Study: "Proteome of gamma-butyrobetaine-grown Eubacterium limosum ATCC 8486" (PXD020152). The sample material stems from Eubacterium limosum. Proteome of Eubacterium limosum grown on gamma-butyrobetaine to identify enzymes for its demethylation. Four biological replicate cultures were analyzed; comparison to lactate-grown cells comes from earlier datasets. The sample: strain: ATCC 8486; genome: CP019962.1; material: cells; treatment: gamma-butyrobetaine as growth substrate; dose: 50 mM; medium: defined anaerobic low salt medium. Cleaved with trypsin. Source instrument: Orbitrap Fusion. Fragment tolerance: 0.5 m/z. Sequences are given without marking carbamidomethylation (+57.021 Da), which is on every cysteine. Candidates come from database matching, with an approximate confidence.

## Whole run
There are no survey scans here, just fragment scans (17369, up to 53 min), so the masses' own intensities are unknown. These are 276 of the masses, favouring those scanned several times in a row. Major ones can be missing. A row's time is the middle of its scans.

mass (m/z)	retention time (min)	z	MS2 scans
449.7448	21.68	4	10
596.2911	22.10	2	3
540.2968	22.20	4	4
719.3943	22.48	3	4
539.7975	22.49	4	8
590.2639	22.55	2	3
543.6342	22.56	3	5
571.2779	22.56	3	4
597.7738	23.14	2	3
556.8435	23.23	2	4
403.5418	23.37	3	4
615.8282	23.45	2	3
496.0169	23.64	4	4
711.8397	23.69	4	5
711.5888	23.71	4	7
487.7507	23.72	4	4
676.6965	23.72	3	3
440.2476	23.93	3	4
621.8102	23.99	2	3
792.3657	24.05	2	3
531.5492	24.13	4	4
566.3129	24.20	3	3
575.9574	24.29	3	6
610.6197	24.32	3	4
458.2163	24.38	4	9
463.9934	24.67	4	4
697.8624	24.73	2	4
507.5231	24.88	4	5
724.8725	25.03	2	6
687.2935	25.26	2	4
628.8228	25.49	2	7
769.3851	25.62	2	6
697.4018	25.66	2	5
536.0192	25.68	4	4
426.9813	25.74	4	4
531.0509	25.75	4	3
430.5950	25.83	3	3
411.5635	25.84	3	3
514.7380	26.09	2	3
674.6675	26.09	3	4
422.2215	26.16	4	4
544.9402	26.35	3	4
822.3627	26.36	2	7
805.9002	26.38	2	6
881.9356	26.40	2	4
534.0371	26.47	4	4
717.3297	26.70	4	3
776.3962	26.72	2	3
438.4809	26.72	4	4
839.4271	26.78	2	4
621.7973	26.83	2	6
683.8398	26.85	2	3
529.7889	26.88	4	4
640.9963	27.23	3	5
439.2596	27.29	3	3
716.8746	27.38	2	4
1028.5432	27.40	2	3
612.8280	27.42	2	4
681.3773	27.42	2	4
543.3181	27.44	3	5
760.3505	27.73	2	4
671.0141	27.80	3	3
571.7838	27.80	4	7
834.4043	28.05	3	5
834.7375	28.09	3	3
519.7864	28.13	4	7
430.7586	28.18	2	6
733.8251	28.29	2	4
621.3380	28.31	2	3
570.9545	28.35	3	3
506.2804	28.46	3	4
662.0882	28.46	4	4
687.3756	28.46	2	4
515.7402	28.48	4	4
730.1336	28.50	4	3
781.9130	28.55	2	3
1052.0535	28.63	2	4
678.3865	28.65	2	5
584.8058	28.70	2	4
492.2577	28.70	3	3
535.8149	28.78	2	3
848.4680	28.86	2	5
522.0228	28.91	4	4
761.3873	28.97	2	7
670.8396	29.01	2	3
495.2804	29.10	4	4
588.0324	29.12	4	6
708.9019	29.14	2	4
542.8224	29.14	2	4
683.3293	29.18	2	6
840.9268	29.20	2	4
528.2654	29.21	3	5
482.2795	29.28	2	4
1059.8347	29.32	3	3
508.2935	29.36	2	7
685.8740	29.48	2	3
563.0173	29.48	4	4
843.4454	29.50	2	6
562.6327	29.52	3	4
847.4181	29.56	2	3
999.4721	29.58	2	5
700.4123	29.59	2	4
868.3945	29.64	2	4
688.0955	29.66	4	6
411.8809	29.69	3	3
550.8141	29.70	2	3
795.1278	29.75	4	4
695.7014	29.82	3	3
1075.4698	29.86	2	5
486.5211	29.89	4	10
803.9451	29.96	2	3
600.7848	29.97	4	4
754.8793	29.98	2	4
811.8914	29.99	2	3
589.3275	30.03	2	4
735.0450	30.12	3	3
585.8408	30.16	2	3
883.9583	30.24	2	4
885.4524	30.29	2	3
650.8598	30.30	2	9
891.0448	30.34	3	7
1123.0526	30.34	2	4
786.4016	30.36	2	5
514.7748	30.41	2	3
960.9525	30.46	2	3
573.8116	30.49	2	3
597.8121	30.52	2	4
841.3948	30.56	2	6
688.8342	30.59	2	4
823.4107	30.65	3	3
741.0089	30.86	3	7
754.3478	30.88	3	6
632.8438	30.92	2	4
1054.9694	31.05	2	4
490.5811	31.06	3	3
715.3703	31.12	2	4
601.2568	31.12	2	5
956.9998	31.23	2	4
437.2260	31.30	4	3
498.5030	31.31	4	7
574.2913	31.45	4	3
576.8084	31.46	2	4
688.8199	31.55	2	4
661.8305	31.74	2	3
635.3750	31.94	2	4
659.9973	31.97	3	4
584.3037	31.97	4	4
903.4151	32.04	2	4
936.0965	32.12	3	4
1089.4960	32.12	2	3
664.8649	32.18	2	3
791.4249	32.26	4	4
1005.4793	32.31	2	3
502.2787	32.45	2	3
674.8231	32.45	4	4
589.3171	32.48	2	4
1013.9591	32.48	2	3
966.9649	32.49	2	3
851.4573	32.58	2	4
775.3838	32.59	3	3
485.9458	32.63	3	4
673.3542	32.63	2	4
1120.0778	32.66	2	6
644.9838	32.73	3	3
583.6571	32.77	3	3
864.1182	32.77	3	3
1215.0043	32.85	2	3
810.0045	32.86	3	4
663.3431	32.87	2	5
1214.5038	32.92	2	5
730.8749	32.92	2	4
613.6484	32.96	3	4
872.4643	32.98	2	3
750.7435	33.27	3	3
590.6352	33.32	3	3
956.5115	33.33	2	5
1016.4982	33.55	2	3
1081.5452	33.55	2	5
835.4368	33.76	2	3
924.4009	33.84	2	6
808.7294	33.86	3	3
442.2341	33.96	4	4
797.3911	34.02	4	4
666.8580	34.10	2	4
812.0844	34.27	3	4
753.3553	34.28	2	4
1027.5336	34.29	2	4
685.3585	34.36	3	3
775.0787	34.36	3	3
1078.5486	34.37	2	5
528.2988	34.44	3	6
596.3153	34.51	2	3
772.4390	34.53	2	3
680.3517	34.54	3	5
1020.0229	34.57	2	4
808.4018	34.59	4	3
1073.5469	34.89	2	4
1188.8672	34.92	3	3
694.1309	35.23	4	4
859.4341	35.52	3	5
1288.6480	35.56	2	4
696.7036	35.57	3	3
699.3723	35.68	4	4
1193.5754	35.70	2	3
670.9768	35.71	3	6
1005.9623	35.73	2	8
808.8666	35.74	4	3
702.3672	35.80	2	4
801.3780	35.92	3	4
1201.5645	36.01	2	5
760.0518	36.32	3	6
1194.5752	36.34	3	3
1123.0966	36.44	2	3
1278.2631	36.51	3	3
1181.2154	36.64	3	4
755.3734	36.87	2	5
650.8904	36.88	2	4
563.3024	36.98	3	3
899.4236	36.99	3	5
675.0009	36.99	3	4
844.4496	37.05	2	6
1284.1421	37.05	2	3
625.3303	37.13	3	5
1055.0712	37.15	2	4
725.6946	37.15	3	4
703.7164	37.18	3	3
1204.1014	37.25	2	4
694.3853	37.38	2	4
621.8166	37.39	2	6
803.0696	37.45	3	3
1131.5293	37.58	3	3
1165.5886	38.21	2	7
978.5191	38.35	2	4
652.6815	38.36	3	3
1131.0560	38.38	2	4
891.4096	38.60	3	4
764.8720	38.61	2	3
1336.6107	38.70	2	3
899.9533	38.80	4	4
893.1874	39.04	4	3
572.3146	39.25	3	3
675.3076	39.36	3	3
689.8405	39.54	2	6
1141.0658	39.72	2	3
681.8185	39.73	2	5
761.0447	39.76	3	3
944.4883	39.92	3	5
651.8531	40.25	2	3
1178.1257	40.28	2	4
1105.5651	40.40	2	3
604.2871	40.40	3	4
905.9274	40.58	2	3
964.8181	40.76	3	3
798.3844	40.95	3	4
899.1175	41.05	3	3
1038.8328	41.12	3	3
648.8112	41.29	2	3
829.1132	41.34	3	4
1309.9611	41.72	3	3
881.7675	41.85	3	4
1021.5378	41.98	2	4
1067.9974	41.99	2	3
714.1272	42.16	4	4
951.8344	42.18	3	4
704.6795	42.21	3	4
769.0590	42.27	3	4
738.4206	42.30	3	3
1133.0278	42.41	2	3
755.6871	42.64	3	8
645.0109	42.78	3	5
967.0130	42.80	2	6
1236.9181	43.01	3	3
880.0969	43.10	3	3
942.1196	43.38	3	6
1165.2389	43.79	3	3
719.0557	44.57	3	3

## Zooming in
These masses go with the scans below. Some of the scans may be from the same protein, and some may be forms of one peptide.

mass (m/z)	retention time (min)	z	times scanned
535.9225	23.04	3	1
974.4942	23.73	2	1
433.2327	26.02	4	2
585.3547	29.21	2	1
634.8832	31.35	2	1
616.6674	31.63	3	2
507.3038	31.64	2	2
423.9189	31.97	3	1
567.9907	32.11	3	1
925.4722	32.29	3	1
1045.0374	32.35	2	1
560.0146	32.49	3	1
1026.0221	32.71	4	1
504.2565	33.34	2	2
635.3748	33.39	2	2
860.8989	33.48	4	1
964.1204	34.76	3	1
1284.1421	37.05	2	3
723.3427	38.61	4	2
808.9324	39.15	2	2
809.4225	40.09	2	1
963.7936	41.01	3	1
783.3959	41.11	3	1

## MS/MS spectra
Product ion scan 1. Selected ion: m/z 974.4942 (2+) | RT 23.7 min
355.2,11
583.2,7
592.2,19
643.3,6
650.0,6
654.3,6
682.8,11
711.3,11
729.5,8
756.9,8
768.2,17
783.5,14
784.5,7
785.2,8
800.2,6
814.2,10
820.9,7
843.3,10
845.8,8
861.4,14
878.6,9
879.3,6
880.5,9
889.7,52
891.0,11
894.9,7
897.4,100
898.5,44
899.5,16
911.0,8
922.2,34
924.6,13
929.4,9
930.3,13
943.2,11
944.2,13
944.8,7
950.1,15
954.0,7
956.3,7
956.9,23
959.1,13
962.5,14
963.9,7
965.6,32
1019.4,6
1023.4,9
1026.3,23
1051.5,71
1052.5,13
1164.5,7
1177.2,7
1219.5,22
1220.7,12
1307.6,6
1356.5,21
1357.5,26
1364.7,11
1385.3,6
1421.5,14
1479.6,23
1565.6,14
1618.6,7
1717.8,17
Putative peptide: VALVSGGGSGHEPAHGGFVGR
Certainty: confident
Source protein: phosphoenolpyruvate--glycerone phosphotransferase (dhaK, A0AAC9W3S7)
Assignments: 897.4: y_9; 1051.5: b_12; 889.7: y_19 2+; 898.5: y_9 isotope; 922.2: b_11; 965.6: prec-H2O 2+; 1026.3: y_10; 1219.5: b_14; 1356.5: b_15; 592.2: y_6; 1565.6: y_17; 783.5: y_17 2+; 1421.5: y_15; 1052.5: b_12 isotope; 1220.7: b_14 isotope; 682.8: y_14 2+; 711.3: y_7-H2O or y_15 2+; 355.2: a_4; 1364.7: y_14; 1023.4: a_12; 729.5: y_7; 785.2: b_10; 654.3: y_13 2+; 1307.6: y_13; 800.2: y_8; 879.3: y_9-H2O

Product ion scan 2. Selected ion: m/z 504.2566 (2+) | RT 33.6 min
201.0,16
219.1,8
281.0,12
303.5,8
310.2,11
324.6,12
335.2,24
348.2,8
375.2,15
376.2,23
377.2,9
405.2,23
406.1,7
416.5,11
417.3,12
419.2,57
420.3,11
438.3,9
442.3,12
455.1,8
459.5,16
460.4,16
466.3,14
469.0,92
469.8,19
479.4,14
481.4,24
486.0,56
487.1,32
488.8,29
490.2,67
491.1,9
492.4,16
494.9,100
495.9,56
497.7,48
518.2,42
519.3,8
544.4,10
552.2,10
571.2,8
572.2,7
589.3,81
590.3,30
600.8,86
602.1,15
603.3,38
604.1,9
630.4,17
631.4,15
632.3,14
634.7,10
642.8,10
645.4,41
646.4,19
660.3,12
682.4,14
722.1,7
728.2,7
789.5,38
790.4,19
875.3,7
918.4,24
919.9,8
Putative peptide: SIGFLAAEEA
Certainty: confident
Source protein: Cobalt transport protein CbiM (cbiM, A0A0U3FQ63)
Assignments: 589.3: b_6; 490.2: y_5; 419.2: y_4; 518.2: b_5; 603.3: y_6; 789.5: b_8; 590.3: b_6 isotope; 918.4: b_9; 405.2: b_4; 790.4: b_8 isotope; 201.0: b_2 or y_2-H2O; 660.3: b_7; 420.3: y_4 isotope; 491.1: y_5 isotope; 519.3: b_5 isotope; 571.2: b_6-H2O; 348.2: y_3; 219.1: y_2; 406.1: b_4 isotope

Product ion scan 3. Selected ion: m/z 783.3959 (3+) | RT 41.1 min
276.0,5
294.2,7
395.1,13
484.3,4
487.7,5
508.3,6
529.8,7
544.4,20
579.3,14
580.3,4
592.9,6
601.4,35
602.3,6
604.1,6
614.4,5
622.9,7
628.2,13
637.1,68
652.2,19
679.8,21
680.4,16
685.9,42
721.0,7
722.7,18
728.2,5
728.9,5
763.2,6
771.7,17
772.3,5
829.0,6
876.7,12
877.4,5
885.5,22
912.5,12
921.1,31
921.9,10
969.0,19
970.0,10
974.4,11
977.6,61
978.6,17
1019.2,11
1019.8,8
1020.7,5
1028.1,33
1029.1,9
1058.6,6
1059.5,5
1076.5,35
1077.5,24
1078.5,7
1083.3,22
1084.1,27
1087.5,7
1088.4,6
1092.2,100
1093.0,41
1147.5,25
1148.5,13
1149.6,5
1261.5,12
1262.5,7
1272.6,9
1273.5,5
Putative peptide: LDDEMKELLNAPADTIALTQF
Certainty: confident
Source protein: phosphoenolpyruvate--glycerone phosphotransferase (dhaK, A0AAC9W3S7)
Assignments: 1092.2: b_20 2+; 637.1: b_11 2+; 977.6: b_18 2+; 601.4: b_10 2+; 1076.5: y_10; 1028.1: b_19 2+; 921.1: b_17 2+; 1147.5: y_11; 1077.5: y_10 isotope; 1083.3: b_20-H2O 2+; 885.5: b_16 2+; 544.4: b_9 2+; 579.3: y_5; 395.1: y_3; 628.2: b_11-NH3 2+ or b_11-H2O 2+; 1148.5: y_11 isotope; 1261.5: y_12; 876.7: b_16-H2O 2+; 974.4: b_8; 1019.2: b_19-H2O 2+; 1272.6: b_11; 1262.5: y_12 isotope; 1087.5: b_9; 721.0: b_13 2+; 294.2: y_2; 508.3: y_4; 1058.6: y_10-H2O; 604.1: b_5; 1088.4: b_9 isotope; 829.0: b_15 2+; 1059.5: y_10-H2O isotope; 276.0: y_2-H2O; 487.7: b_8 2+; 1273.5: b_11 isotope; 580.3: y_5 isotope

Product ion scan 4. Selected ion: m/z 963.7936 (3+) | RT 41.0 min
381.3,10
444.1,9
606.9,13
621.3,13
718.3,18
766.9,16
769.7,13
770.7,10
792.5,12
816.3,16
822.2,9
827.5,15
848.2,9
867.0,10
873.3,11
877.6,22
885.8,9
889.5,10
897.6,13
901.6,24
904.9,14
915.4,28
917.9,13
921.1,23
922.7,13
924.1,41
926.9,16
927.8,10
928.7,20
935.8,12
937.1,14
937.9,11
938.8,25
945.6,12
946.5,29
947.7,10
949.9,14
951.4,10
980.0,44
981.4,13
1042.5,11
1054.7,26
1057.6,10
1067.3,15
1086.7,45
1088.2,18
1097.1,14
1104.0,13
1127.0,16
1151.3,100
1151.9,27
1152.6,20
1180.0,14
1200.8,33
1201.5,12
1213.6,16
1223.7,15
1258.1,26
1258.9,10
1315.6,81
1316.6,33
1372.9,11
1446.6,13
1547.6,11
Putative peptide: FINDVENVENEMLEGIVDAHPDYVK
Certainty: fairly confident
Source protein: phosphoenolpyruvate--glycerone phosphotransferase (dhaK, A0AAC9W3S7)
Assignments: 1151.3: y_20 2+; 1086.7: y_19 2+; 980.0: y_17 2+; 924.1: b_16 2+; 1200.8: y_21 2+; 1258.1: y_22 2+; 718.3: b_6; 1213.6: y_11; 621.3: y_5; 1042.5: b_9-H2O; 1547.6: b_13; 1057.6: b_19-H2O 2+

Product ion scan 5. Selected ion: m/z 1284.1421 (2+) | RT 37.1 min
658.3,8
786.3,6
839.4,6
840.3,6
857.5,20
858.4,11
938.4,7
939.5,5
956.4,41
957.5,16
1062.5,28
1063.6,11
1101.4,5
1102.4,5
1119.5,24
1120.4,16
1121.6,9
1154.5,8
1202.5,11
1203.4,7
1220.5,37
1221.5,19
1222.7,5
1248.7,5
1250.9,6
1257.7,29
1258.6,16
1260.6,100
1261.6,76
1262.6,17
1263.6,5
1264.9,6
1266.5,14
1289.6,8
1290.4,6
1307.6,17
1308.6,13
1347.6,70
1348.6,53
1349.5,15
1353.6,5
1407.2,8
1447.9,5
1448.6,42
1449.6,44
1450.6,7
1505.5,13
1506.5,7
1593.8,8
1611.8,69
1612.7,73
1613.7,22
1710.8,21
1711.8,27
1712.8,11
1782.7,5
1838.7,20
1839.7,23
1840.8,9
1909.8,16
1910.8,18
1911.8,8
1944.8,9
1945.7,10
Putative peptide: GMLDAAVAGAVYTSPTPDQVYEAIK
Certainty: fairly confident
Source protein: phosphoenolpyruvate--glycerone phosphotransferase (dhaK, A0AAC9W3S7)
Assignments: 1260.6: y_11; 1261.6: y_11 isotope; 1612.7: y_14 isotope; 1347.6: y_12; 1611.8: y_14; 1348.6: y_12 isotope; 1449.6: y_13 isotope; 1448.6: y_13; 956.4: b_11; 1220.5: b_13; 1062.5: y_9; 1711.8: y_15 isotope; 1119.5: b_12; 1839.7: y_17 isotope; 1710.8: y_15; 1838.7: y_17; 857.5: b_10; 1221.5: b_13 isotope; 1910.8: y_18 isotope; 1307.6: b_14; 1909.8: y_18; 957.5: b_11 isotope; 1120.4: b_12 isotope; 1505.5: b_16; 1308.6: b_14 isotope; 858.4: b_10 isotope; 1202.5: b_13-H2O; 1063.6: y_9 isotope; 1945.7: b_20 isotope; 1944.8: b_20; 658.3: b_7; 1593.8: y_14-H2O; 1289.6: b_14-H2O; 1203.4: b_13-H2O isotope; 938.4: b_11-H2O; 1506.5: b_16 isotope; 839.4: b_10-H2O; 1290.4: b_14-H2O isotope; 786.3: b_9; 1101.4: b_12-H2O; 1102.4: b_12-H2O isotope; 939.5: b_11-H2O isotope

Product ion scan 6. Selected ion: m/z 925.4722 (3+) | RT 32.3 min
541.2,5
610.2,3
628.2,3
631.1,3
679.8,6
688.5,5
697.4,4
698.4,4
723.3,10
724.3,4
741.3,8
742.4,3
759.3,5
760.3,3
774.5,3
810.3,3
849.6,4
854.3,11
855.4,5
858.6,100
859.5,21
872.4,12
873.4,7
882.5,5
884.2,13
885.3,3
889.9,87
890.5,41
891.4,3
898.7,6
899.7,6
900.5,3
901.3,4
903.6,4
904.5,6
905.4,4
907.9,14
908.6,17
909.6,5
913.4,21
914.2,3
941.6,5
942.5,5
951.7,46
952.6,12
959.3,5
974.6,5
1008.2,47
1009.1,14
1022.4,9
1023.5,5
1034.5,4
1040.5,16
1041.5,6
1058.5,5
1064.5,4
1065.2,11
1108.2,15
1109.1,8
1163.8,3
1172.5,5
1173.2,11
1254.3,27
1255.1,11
Putative peptide: EHYESILSVPAGDDIISHIHTVANR picked at isotope +1
Certainty: confident
Source protein: Histidine triad nucleotide-binding protein (B2M23_12250, A0AAC9QVG4)
Assignments: 858.6: y_16 2+; 1008.2: y_19 2+; 951.7: y_18 2+; 1254.3: y_23 2+; 1040.5: b_9-H2O; 1108.2: y_21 2+; 907.9: y_17 2+; 872.4: b_7; 854.3: b_7-H2O; 741.3: b_6-H2O; 873.4: b_7 isotope; 1041.5: b_9-H2O isotope; 1058.5: b_9; 855.4: b_7-H2O isotope; 541.2: b_4-H2O; 688.5: y_12 2+; 759.3: b_6; 959.3: b_8; 697.4: y_6; 1034.5: y_9; 774.5: y_14 2+; 742.4: b_6-H2O isotope

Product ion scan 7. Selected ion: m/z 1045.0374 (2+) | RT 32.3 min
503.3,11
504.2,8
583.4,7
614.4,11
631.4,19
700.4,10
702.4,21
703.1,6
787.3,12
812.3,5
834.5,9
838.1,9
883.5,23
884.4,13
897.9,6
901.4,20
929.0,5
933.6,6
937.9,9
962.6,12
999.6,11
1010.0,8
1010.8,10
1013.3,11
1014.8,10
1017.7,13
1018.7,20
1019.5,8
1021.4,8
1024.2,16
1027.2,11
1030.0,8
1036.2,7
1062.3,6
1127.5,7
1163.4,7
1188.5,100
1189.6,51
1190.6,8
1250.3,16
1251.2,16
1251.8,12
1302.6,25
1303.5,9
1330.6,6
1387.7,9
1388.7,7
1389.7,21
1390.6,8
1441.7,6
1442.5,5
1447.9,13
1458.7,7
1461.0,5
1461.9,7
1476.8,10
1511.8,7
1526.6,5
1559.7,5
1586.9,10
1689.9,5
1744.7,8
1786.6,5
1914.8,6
Putative peptide: DVSVEVASNPEFLAQGTAVR
Certainty: confident
Source protein: UDP-glucose 6-dehydrogenase (B2M23_18690, A0AAC9W4R6)
Assignments: 1188.5: y_11; 1189.6: y_11 isotope; 1302.6: y_12; 883.5: b_9-H2O; 1389.7: y_13; 702.4: y_7; 901.4: b_9; 631.4: y_6; 787.3: b_8; 962.6: y_9; 503.3: y_5; 614.4: y_6-NH3; 700.4: b_7; 1586.9: b_15; 1387.7: b_13; 937.9: y_18 2+; 1303.5: y_12 isotope; 1390.6: y_13 isotope; 1127.5: b_11; 1458.7: b_14; 1388.7: b_13 isotope; 1036.2: prec-H2O 2+; 1441.7: b_14-NH3; 1559.7: y_15; 929.0: y_18-H2O 2+; 1442.5: b_14-NH3 isotope

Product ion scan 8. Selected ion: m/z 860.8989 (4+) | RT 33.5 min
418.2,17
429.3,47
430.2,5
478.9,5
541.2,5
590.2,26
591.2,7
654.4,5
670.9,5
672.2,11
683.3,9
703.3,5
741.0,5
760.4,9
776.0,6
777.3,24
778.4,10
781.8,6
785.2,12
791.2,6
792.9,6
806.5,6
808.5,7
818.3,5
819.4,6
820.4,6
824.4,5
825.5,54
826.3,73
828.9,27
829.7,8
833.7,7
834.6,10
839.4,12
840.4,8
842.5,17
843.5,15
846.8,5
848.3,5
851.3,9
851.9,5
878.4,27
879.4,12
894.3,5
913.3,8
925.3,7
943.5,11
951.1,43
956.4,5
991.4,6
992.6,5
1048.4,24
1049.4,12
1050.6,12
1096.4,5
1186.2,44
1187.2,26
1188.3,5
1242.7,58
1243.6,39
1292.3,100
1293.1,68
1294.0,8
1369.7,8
Putative peptide: HPEVPIYCACIDEGLNDHSYIVPGLGDAGDR picked at isotope +1
Certainty: fairly confident
Source protein: Uracil phosphoribosyltransferase (upp, A0AAC9QXS5)
Assignments: 1292.3: b_22 2+; 1242.7: b_21 2+; 429.3: y_9 2+; 1186.2: b_20 2+; 951.1: b_25 3+; 878.4: b_15 2+; 828.9: b_21 3+; 590.2: y_6; 418.2: y_4; 839.4: y_9-H2O; 760.4: y_8; 913.3: b_24 3+; 591.2: y_6 isotope; 792.9: b_13 2+; 478.9: y_10 2+; 670.9: b_11 2+; 703.3: y_7; 956.4: y_10

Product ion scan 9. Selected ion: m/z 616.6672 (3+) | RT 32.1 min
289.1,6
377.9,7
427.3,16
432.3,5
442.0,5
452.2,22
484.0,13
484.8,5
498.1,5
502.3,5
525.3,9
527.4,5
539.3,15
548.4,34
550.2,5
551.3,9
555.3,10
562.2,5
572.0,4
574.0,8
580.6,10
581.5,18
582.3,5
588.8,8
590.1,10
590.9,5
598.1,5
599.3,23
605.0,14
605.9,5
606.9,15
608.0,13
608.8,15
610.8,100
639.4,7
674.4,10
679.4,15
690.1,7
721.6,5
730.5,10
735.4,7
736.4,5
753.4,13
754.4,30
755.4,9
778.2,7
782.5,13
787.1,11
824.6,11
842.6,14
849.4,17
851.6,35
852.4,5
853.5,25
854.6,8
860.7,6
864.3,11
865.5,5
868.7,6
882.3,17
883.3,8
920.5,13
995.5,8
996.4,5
Putative peptide: EALRPAN(deam)EIVDHLLEK
Certainty: fairly confident
Source protein: phosphoenolpyruvate--glycerone phosphotransferase (dhaK, A0AAC9W3S7)
Assignments: 610.8: prec-H2O 3+; 851.6: b_15 2+; 548.4: y_9 2+; 754.4: y_6; 853.5: y_7; 452.2: b_4-H2O; 882.3: b_8; 427.3: y_7 2+; 842.6: b_15-H2O 2+; 484.0: y_8 2+; 753.4: b_7; 824.6: y_14 2+; 787.1: b_14 2+; 730.5: b_13 2+; 525.3: b_14 3+; 755.4: y_6 isotope; 883.3: b_8 isotope; 574.0: y_15 3+; 854.6: y_7 isotope; 995.5: b_9; 690.1: y_12 2+; 735.4: b_7-H2O; 639.4: y_5; 502.3: y_4; 996.4: b_9 isotope

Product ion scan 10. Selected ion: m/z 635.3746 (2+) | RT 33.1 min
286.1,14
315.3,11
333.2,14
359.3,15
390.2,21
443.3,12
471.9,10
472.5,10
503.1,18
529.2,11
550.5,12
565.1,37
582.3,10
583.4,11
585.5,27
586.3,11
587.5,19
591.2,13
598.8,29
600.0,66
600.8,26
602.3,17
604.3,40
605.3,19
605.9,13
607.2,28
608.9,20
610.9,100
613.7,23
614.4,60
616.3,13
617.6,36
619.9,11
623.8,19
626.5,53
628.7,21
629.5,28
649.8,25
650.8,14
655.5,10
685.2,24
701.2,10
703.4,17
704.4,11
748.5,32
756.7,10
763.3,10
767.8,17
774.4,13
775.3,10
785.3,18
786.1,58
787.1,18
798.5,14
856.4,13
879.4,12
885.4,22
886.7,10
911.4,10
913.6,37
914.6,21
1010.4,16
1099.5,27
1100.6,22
Putative peptide: AVDAGN(deam)GVLLVIK
Certainty: confident
Source protein: phosphoenolpyruvate--glycerone phosphotransferase (dhaK, A0AAC9W3S7)
Assignments: 600.0: y_12 2+; 626.5: prec-H2O 2+; 913.6: y_9; 1099.5: y_11; 585.5: y_5; 685.2: b_8; 1100.6: y_11 isotope; 914.6: y_9 isotope; 1010.4: b_11; 359.3: y_3; 286.1: b_3; 798.5: b_9; 856.4: y_8; 550.5: y_11 2+; 529.2: b_6; 911.4: b_10

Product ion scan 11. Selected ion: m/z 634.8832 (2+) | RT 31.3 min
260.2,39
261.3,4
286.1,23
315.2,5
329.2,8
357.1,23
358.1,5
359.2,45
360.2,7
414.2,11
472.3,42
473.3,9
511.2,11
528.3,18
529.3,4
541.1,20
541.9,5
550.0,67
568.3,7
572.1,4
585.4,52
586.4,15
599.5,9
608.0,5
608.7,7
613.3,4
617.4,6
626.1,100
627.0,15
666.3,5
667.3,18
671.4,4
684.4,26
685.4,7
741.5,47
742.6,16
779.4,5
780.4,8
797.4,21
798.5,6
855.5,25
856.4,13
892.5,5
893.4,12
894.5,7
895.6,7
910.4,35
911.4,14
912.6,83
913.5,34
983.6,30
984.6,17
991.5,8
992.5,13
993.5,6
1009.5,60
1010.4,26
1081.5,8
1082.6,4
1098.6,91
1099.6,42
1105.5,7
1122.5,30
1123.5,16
Compared with scan 10, the neutral mass is about 0.98 Da lighter. Recurring here: scan 10's b_3, y_3, y_5 and y_12 2+.
Putative peptide: AVDAGNGVLLVIK
Certainty: confident
Source protein: phosphoenolpyruvate--glycerone phosphotransferase (dhaK, A0AAC9W3S7)
Assignments: 626.1: prec-H2O 2+; 1098.6: y_11; 912.6: y_9; 550.0: y_11 2+; 1009.5: b_11; 585.4: y_5; 741.5: y_7; 359.2: y_3; 1099.6: y_11 isotope; 472.3: y_4; 260.2: y_2; 910.4: b_10; 913.5: y_9 isotope; 1122.5: b_12; 983.6: y_10; 684.4: y_6; 1010.4: b_11 isotope; 855.5: y_8; 286.1: b_3; 357.1: b_4; 797.4: b_9; 667.3: b_8-NH3; 528.3: b_6; 984.6: y_10 isotope; 1123.5: b_12 isotope; 742.6: y_7 isotope; 586.4: y_5 isotope; 911.4: b_10 isotope; 856.4: y_8 isotope; 992.5: b_11-NH3; 893.4: b_10-NH3; 511.2: b_6-NH3; 414.2: b_5; 599.5: y_12 2+; 473.3: y_4 isotope; 329.2: a_4; 780.4: b_9-NH3; 1081.5: y_11-NH3; 991.5: b_11-H2O; 685.4: y_6 isotope; 1105.5: b_12-NH3; 894.5: b_10-NH3 isotope; 360.2: y_3 isotope; 993.5: b_11-NH3 isotope; 798.5: b_9 isotope; 892.5: b_10-H2O; 666.3: b_8-H2O; 358.1: b_4 isotope; 779.4: b_9-H2O; 529.3: b_6 isotope; 1082.6: y_11-NH3 isotope

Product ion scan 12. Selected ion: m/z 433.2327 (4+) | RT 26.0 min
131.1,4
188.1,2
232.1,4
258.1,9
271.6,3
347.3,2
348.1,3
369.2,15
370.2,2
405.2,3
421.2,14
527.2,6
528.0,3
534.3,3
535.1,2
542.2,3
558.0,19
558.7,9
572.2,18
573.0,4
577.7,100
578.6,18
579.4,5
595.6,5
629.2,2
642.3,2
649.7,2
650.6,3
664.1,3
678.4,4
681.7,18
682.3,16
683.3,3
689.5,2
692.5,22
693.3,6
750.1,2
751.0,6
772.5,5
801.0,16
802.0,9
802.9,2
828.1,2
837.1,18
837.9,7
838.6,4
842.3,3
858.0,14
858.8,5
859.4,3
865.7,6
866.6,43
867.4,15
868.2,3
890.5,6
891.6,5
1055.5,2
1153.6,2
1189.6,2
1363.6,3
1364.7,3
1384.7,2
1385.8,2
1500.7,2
Putative peptide: no confident match

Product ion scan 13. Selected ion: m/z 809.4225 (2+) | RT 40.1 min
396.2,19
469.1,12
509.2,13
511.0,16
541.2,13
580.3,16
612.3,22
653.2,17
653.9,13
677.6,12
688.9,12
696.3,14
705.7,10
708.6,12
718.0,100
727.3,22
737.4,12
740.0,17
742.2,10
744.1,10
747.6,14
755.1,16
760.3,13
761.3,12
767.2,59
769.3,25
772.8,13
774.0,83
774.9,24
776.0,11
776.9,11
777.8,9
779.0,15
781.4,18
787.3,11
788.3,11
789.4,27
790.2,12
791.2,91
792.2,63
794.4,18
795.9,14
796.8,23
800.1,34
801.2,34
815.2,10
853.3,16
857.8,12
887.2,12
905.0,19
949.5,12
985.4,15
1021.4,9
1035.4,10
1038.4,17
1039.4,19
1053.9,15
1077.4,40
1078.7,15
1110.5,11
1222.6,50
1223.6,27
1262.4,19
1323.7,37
Putative peptide: ELLNAPADTIALTQ(deam)F
Certainty: confident
Source protein: phosphoenolpyruvate--glycerone phosphotransferase (dhaK, A0AAC9W3S7)
Assignments: 1222.6: b_12; 1077.4: y_10; 1323.7: b_13; 800.1: prec-H2O 2+; 1223.6: b_12 isotope; 1262.4: y_12; 396.2: y_3; 794.4: y_7; 1038.4: b_10; 580.3: y_5; 541.2: b_5; 509.2: y_4; 1021.4: b_10-NH3

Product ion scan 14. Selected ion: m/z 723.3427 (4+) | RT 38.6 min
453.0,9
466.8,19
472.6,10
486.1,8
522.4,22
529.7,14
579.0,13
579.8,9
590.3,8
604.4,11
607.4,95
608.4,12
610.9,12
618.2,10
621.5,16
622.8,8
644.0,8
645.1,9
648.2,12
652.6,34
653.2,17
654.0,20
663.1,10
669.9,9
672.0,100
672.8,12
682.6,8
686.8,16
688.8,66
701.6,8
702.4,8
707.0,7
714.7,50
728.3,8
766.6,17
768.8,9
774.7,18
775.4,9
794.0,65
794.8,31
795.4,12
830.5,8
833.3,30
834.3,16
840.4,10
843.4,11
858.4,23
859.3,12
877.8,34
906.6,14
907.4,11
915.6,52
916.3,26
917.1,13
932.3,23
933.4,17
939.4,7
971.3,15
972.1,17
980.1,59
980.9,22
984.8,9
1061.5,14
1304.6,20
Putative peptide: FIN(deam)DVENVENEMLEGIVDAHPDYVK
Certainty: fairly confident
Source protein: phosphoenolpyruvate--glycerone phosphotransferase (dhaK, A0AAC9W3S7)
Assignments: 672.0: y_12 2+; 607.4: y_11 2+; 794.0: y_14 2+; 980.1: y_17 2+; 915.6: y_16 2+; 877.8: y_23 3+; 833.3: b_7; 858.4: y_15 2+; 932.3: b_8; 1304.6: b_11; 774.7: b_13 2+; 933.4: b_8 isotope; 834.3: b_7 isotope; 686.8: y_18 3+; 529.7: y_14 3+; 1061.5: b_9; 610.9: y_16 3+; 472.6: y_8 2+; 486.1: y_13 3+; 702.4: b_6-NH3; 728.3: y_13 2+; 590.3: b_5; 830.5: b_14-H2O 2+

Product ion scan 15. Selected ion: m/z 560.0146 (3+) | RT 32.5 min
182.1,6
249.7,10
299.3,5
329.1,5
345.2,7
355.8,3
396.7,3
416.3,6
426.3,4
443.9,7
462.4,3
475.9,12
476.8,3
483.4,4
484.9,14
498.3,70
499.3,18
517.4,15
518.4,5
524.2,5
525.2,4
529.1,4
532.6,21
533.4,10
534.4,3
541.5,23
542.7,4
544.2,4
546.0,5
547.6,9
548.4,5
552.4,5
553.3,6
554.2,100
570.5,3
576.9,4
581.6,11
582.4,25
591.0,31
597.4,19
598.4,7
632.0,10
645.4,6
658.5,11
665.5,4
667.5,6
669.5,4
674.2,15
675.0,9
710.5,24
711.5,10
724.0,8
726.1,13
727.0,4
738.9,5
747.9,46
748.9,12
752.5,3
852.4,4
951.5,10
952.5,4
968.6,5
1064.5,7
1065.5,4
Putative peptide: QVLADKDVVIVPILR
Certainty: confident
Source protein: Uracil phosphoribosyltransferase (upp, A0AAC9QXS5)
Assignments: 554.2: prec-H2O 3+; 498.3: y_4; 591.0: b_11 2+; 710.5: y_6; 541.5: b_10 2+; 597.4: y_5; 499.3: y_4 isotope; 517.4: y_14 3+; 484.9: b_9 2+; 726.1: y_13 2+; 475.9: b_9-H2O 2+; 951.5: b_9-NH3; 249.7: y_4 2+; 711.5: y_6 isotope; 598.4: y_5 isotope; 968.6: b_9; 952.5: b_9-NH3 isotope; 669.5: y_12 2+

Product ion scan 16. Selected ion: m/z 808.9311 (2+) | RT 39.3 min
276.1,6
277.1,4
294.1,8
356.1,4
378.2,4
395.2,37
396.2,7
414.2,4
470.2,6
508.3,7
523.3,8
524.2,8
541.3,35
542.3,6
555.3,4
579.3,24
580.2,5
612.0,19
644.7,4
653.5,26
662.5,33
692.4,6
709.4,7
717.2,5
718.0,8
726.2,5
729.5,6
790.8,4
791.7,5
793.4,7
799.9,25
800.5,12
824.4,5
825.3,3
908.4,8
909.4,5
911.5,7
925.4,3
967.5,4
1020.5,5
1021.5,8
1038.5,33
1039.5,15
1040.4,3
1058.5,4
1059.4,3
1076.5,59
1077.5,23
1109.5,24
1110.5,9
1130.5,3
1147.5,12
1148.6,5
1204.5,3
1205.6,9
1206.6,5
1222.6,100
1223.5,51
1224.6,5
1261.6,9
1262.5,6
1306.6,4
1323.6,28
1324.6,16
Against scan 13, this peptide measures about 0.98 Da lighter. Recurring here: scan 13's b_5, b_10, b_12 and b_13.
Putative peptide: ELLNAPADTIALTQF
Certainty: confident
Source protein: phosphoenolpyruvate--glycerone phosphotransferase (dhaK, A0AAC9W3S7)
Assignments: 1222.6: b_12; 1076.5: y_10; 1223.5: b_12 isotope; 395.2: y_3; 541.3: b_5; 1038.5: b_10; 1323.6: b_13; 799.9: prec-H2O 2+; 579.3: y_5; 1109.5: b_11; 1077.5: y_10 isotope; 1324.6: b_13 isotope; 1039.5: b_10 isotope; 1147.5: y_11; 1110.5: b_11 isotope; 1261.6: y_12; 1205.6: b_12-NH3; 294.1: y_2; 908.4: y_8; 524.2: b_5-NH3; 523.3: b_5-H2O; 1021.5: b_10-NH3; 709.4: b_7; 793.4: y_7; 508.3: y_4; 396.2: y_3 isotope; 692.4: y_6; 1262.5: y_12 isotope; 542.3: b_5 isotope; 276.1: y_2-H2O; 470.2: b_4; 824.4: b_8; 580.2: y_5 isotope; 1148.6: y_11 isotope; 909.4: y_8 isotope; 1020.5: b_10-H2O; 1206.6: b_12-NH3 isotope; 1058.5: y_10-H2O; 1306.6: b_13-NH3; 356.1: b_3; 378.2: y_3-NH3; 925.4: b_9; 1204.5: b_12-H2O; 825.3: b_8 isotope; 1130.5: y_11-NH3

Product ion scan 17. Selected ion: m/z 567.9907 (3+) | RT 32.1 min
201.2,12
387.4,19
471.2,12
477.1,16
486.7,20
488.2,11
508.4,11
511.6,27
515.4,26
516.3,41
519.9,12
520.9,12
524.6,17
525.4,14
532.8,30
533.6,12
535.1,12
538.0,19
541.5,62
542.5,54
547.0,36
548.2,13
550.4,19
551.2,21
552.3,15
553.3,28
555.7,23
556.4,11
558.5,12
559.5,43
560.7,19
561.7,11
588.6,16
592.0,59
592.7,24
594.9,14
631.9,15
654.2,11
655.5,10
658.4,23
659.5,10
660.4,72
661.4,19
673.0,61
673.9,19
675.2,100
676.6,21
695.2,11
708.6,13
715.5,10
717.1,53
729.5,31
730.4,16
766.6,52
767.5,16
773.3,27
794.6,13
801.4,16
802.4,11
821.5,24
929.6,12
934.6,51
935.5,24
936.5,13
Putative peptide: VAVLGLTFKPGTDDLR
Certainty: confident
Source protein: UDP-glucose 6-dehydrogenase (B2M23_18690, A0AAC9W4R6)
Assignments: 660.4: y_12 2+; 717.1: y_13 2+; 766.6: y_14 2+; 553.3: b_6; 773.3: y_7; 387.4: y_7 2+; 524.6: y_9 2+; 801.4: b_8; 631.9: y_11 2+; 929.6: b_9; 802.4: b_8 isotope

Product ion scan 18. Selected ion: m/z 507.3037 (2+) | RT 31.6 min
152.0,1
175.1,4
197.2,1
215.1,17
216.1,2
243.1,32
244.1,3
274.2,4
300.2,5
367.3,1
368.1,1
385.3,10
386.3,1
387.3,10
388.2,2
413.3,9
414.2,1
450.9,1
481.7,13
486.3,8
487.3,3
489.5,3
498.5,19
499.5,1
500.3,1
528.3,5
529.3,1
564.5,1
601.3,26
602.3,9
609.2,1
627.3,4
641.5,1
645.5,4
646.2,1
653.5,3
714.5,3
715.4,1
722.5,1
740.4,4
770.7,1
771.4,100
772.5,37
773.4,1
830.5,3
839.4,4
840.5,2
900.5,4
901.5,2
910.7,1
Putative peptide: LEGLDVLVR
Certainty: confident
Source protein: phosphoenolpyruvate--glycerone phosphotransferase (dhaK, A0AAC9W3S7)
Assignments: 771.4: y_7; 772.5: y_7 isotope; 243.1: b_2; 601.3: y_5; 498.5: prec-H2O 2+; 215.1: a_2; 387.3: y_3; 385.3: a_4; 602.3: y_5 isotope; 413.3: b_4; 486.3: y_4; 300.2: b_3; 528.3: b_5; 274.2: y_2; 900.5: y_8; 627.3: b_6; 175.1: y_1; 839.4: b_8; 740.4: b_7; 714.5: y_6; 487.3: y_4 isotope; 388.2: y_3 isotope; 901.5: y_8 isotope; 840.5: b_8 isotope; 529.3: b_5 isotope; 414.2: b_4 isotope; 715.4: y_6 isotope

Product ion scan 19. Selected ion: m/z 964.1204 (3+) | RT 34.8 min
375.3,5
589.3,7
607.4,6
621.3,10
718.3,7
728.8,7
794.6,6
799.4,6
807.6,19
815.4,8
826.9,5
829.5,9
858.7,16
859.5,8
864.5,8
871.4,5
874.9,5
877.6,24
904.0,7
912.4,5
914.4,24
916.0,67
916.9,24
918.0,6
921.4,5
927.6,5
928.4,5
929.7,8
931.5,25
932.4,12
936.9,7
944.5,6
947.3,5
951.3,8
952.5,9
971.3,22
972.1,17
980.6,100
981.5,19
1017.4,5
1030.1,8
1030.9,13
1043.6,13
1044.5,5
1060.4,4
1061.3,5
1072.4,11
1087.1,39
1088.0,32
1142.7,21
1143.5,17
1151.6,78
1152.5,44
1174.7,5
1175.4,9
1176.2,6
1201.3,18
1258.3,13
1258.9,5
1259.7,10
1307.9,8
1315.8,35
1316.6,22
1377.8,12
Same neutral mass as scan 14, at another charge, but 4 min earlier. A modification may sit on another residue here, which would move the fragments between the two sites. The peaks in common include that scan's y_11 2+, y_15 2+, y_16 2+, y_17 2+ and y_23 3+.
Putative peptide: FINDVENVEN(deam)EMLEGIVDAHPDYVK
Certainty: leaning
Source protein: phosphoenolpyruvate--glycerone phosphotransferase (dhaK, A0AAC9W3S7), if the peptide is right
Assignments: 980.6: y_17 2+; 1151.6: y_20 2+; 916.0: y_16 2+; 1087.1: y_19 2+; 1315.8: y_23 2+; 931.5: b_8; 877.6: y_23 3+; 914.4: b_8-NH3; 1142.7: y_20-H2O 2+; 1201.3: y_21 2+; 858.7: y_15 2+; 1043.6: y_9; 932.4: b_8 isotope; 621.3: y_5; 829.5: y_7; 1175.4: b_10 or b_21-H2O 2+; 1030.1: y_18 2+; 815.4: b_7-NH3; 589.3: b_5; 944.5: y_8; 607.4: y_11 2+; 1258.9: y_22 2+; 1044.5: y_9 isotope; 375.3: b_3; 1060.4: b_9

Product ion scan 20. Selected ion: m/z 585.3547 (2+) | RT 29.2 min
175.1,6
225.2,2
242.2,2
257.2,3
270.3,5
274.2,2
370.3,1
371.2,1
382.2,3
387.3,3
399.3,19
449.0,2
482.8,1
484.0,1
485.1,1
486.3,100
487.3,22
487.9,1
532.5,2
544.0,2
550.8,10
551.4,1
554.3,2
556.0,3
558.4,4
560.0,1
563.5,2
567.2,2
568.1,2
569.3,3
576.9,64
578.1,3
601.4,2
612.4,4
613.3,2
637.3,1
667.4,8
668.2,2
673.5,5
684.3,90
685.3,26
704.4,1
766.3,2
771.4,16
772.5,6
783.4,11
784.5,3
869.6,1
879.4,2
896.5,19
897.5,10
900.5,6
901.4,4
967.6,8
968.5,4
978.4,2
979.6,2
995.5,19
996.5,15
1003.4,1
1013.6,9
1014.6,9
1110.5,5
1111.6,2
Relative to scan 18, this peptide measures about 156.10 Da heavier. Recurring here: scan 18's y_1, y_2, y_3, y_4, y_7 and y_8. Moved by the same mass: that scan's b_2 to 399.3 (b_3 here), b_4 to 569.3 (b_5 here), b_5 to 684.3 (b_6 here), b_6 to 783.4 (b_7 here), b_7 to 896.5 (b_8 here).
Putative peptide: RLEGLDVLVR
Certainty: confident
Source protein: phosphoenolpyruvate--glycerone phosphotransferase (dhaK, A0AAC9W3S7)
Assignments: 486.3: y_4; 684.3: b_6; 685.3: b_6 isotope; 487.3: y_4 isotope; 995.5: b_9; 896.5: b_8; 399.3: b_3; 771.4: y_7; 783.4: b_7; 897.5: b_8 isotope; 1013.6: y_9; 667.4: b_6-NH3; 967.6: a_9; 772.5: y_7 isotope; 175.1: y_1; 900.5: y_8; 270.3: b_2; 901.4: y_8 isotope; 784.5: b_7 isotope; 387.3: y_3; 569.3: b_5; 382.2: b_3-NH3; 257.2: y_2-NH3; 274.2: y_2; 668.2: b_6-NH3 isotope

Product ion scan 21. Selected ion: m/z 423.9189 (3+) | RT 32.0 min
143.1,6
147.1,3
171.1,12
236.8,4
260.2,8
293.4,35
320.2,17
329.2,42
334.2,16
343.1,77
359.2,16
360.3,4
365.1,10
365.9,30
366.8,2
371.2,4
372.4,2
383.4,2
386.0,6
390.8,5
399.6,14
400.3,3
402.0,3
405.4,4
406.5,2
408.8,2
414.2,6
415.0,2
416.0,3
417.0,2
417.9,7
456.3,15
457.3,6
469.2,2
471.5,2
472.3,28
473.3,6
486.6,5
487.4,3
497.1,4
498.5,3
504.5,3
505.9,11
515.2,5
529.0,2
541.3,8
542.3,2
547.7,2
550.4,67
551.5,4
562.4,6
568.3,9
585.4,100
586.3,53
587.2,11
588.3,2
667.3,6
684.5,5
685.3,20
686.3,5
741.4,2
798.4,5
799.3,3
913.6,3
The same neutral mass as scan 10, at another charge. Recurring here: scan 10's b_8, b_9, y_3, y_5, y_9 and y_11 2+.
Putative peptide: AVDAGN(deam)GVLLVIK
Certainty: confident
Source protein: phosphoenolpyruvate--glycerone phosphotransferase (dhaK, A0AAC9W3S7)
Assignments: 585.4: y_5; 343.1: b_8 2+ or y_6 2+; 550.4: y_11 2+; 329.2: a_4; 293.4: y_5 2+ or b_7 2+; 472.3: y_4; 685.3: b_8; 359.2: y_3; 334.2: b_8-H2O 2+ or y_6-NH3 2+; 456.3: b_10 2+; 399.6: b_9 2+; 171.1: b_2; 505.9: b_11 2+; 568.3: y_5-NH3 or b_7-H2O; 260.2: y_2; 562.4: b_12 2+; 143.1: a_2; 667.3: b_8-H2O; 473.3: y_4 isotope; 414.2: b_5; 798.4: b_9; 686.3: b_8 isotope; 684.5: y_6; 371.2: y_7 2+; 360.3: y_3 isotope; 913.6: y_9; 799.3: b_9 isotope; 147.1: y_1

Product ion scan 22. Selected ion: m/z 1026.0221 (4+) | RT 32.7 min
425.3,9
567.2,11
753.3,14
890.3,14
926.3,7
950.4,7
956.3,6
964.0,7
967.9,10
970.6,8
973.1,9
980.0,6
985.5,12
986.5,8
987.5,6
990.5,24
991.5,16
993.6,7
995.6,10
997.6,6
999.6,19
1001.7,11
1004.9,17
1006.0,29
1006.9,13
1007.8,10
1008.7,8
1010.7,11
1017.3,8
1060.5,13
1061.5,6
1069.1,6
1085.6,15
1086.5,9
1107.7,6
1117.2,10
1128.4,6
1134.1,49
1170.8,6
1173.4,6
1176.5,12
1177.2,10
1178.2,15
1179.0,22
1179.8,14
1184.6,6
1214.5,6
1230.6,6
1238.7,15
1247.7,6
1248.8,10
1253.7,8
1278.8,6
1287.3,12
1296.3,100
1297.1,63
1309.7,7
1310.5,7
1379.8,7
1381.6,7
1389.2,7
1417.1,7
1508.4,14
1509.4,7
Putative peptide: TMGVAIKPSTVPAAGKPGFELAEDEMEIGIGIHGEPGTHR picked at isotope +1
Certainty: confident
Source protein: phosphoenolpyruvate--glycerone phosphotransferase (dhaK, A0AAC9W3S7)
Assignments: 1296.3: y_24 2+; 1134.1: y_33 3+; 1006.0: y_29 3+; 1085.6: b_11; 1508.4: y_29 2+; 890.3: y_8; 753.3: y_7; 1060.5: y_10; 985.5: y_9-H2O; 1287.3: y_24-H2O 2+; 567.2: y_5; 1086.5: b_11 isotope; 970.6: b_20 2+; 1253.7: b_13; 1381.6: b_15; 1389.2: y_26 2+; 1247.7: y_23 2+; 1061.5: y_10 isotope; 1230.6: y_12; 1184.6: b_24 2+; 1173.4: y_11

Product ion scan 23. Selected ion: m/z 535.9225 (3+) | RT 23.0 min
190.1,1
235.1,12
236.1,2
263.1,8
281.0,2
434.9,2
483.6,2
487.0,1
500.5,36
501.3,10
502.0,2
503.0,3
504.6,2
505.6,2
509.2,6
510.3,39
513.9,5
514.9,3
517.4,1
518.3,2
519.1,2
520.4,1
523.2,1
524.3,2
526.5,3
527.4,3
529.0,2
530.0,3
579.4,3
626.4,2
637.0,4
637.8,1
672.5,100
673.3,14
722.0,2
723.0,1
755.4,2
Putative peptide: YVADENPDEEIRR
Certainty: fairly confident
Source protein: Glutamine-dependent NAD(+) synthetase (nadE, A0AAC9QSX5)
Assignments: 672.5: y_11 2+; 235.1: a_2; 263.1: b_2; 637.0: y_10 2+; 579.4: y_9 2+; 530.0: prec-H2O 3+; 722.0: y_12 2+

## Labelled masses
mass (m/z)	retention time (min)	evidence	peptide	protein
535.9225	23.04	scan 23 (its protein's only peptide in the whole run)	YVADENPDEEIRR	nadE (rests on one peptide)
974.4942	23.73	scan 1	VALVSGGGSGHEPAHGGFVGR	dhaK
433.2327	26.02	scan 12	unknown	-
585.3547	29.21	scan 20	RLEGLDVLVR	dhaK
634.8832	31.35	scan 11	AVDAGNGVLLVIK	dhaK
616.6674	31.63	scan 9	EALRPAN(deam)EIVDHLLEK	dhaK
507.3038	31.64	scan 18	LEGLDVLVR	dhaK
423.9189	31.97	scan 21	AVDAGN(deam)GVLLVIK	dhaK
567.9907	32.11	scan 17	VAVLGLTFKPGTDDLR	UDP-glucose 6-dehydrogenase (A0AAC9W4R6)
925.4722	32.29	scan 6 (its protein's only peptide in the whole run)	EHYESILSVPAGDDIISHIHTVANR picked at isotope +1	Histidine triad nucleotide-binding protein (A0AAC9QVG4) (rests on one peptide)
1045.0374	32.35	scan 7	DVSVEVASNPEFLAQGTAVR	UDP-glucose 6-dehydrogenase (A0AAC9W4R6)
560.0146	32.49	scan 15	QVLADKDVVIVPILR	upp
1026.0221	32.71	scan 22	TMGVAIKPSTVPAAGKPGFELAEDEMEIGIGIHGEPGTHR picked at isotope +1	dhaK
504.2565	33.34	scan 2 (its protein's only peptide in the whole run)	SIGFLAAEEA	cbiM (rests on one peptide)
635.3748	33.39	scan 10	AVDAGN(deam)GVLLVIK	dhaK
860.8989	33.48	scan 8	HPEVPIYCACIDEGLNDHSYIVPGLGDAGDR picked at isotope +1	upp
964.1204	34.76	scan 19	FINDVENVEN(deam)EMLEGIVDAHPDYVK (uncertain)	dhaK, if the peptide is right
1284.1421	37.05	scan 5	GMLDAAVAGAVYTSPTPDQVYEAIK	dhaK
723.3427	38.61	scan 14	FIN(deam)DVENVENEMLEGIVDAHPDYVK	dhaK
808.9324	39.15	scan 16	ELLNAPADTIALTQF	dhaK
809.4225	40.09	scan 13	ELLNAPADTIALTQ(deam)F	dhaK
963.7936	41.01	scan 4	FINDVENVENEMLEGIVDAHPDYVK	dhaK
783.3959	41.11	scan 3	LDDEMKELLNAPADTIALTQF	dhaK

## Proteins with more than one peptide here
- Scans 1, 3, 4, 5, 9, 10, 11, 13, 14, 16, 18, 20, 21 and 22: 10 peptides of phosphoenolpyruvate--glycerone phosphotransferase (dhaK, A0AAC9W3S7). These scans cover residues 4-38, 46-104, 186-241 and 310-330 of its 330 residues. Scan 19 may belong here too.
- Scans 7 and 17: 2 peptides of UDP-glucose 6-dehydrogenase (B2M23_18690, A0AAC9W4R6). These scans cover residues 142-161 and 313-328 of its 441 residues.
- Scans 8 and 15: 2 peptides of Uracil phosphoribosyltransferase (upp, A0AAC9QXS5). These scans cover residues 65-79 and 174-204 of its 209 residues.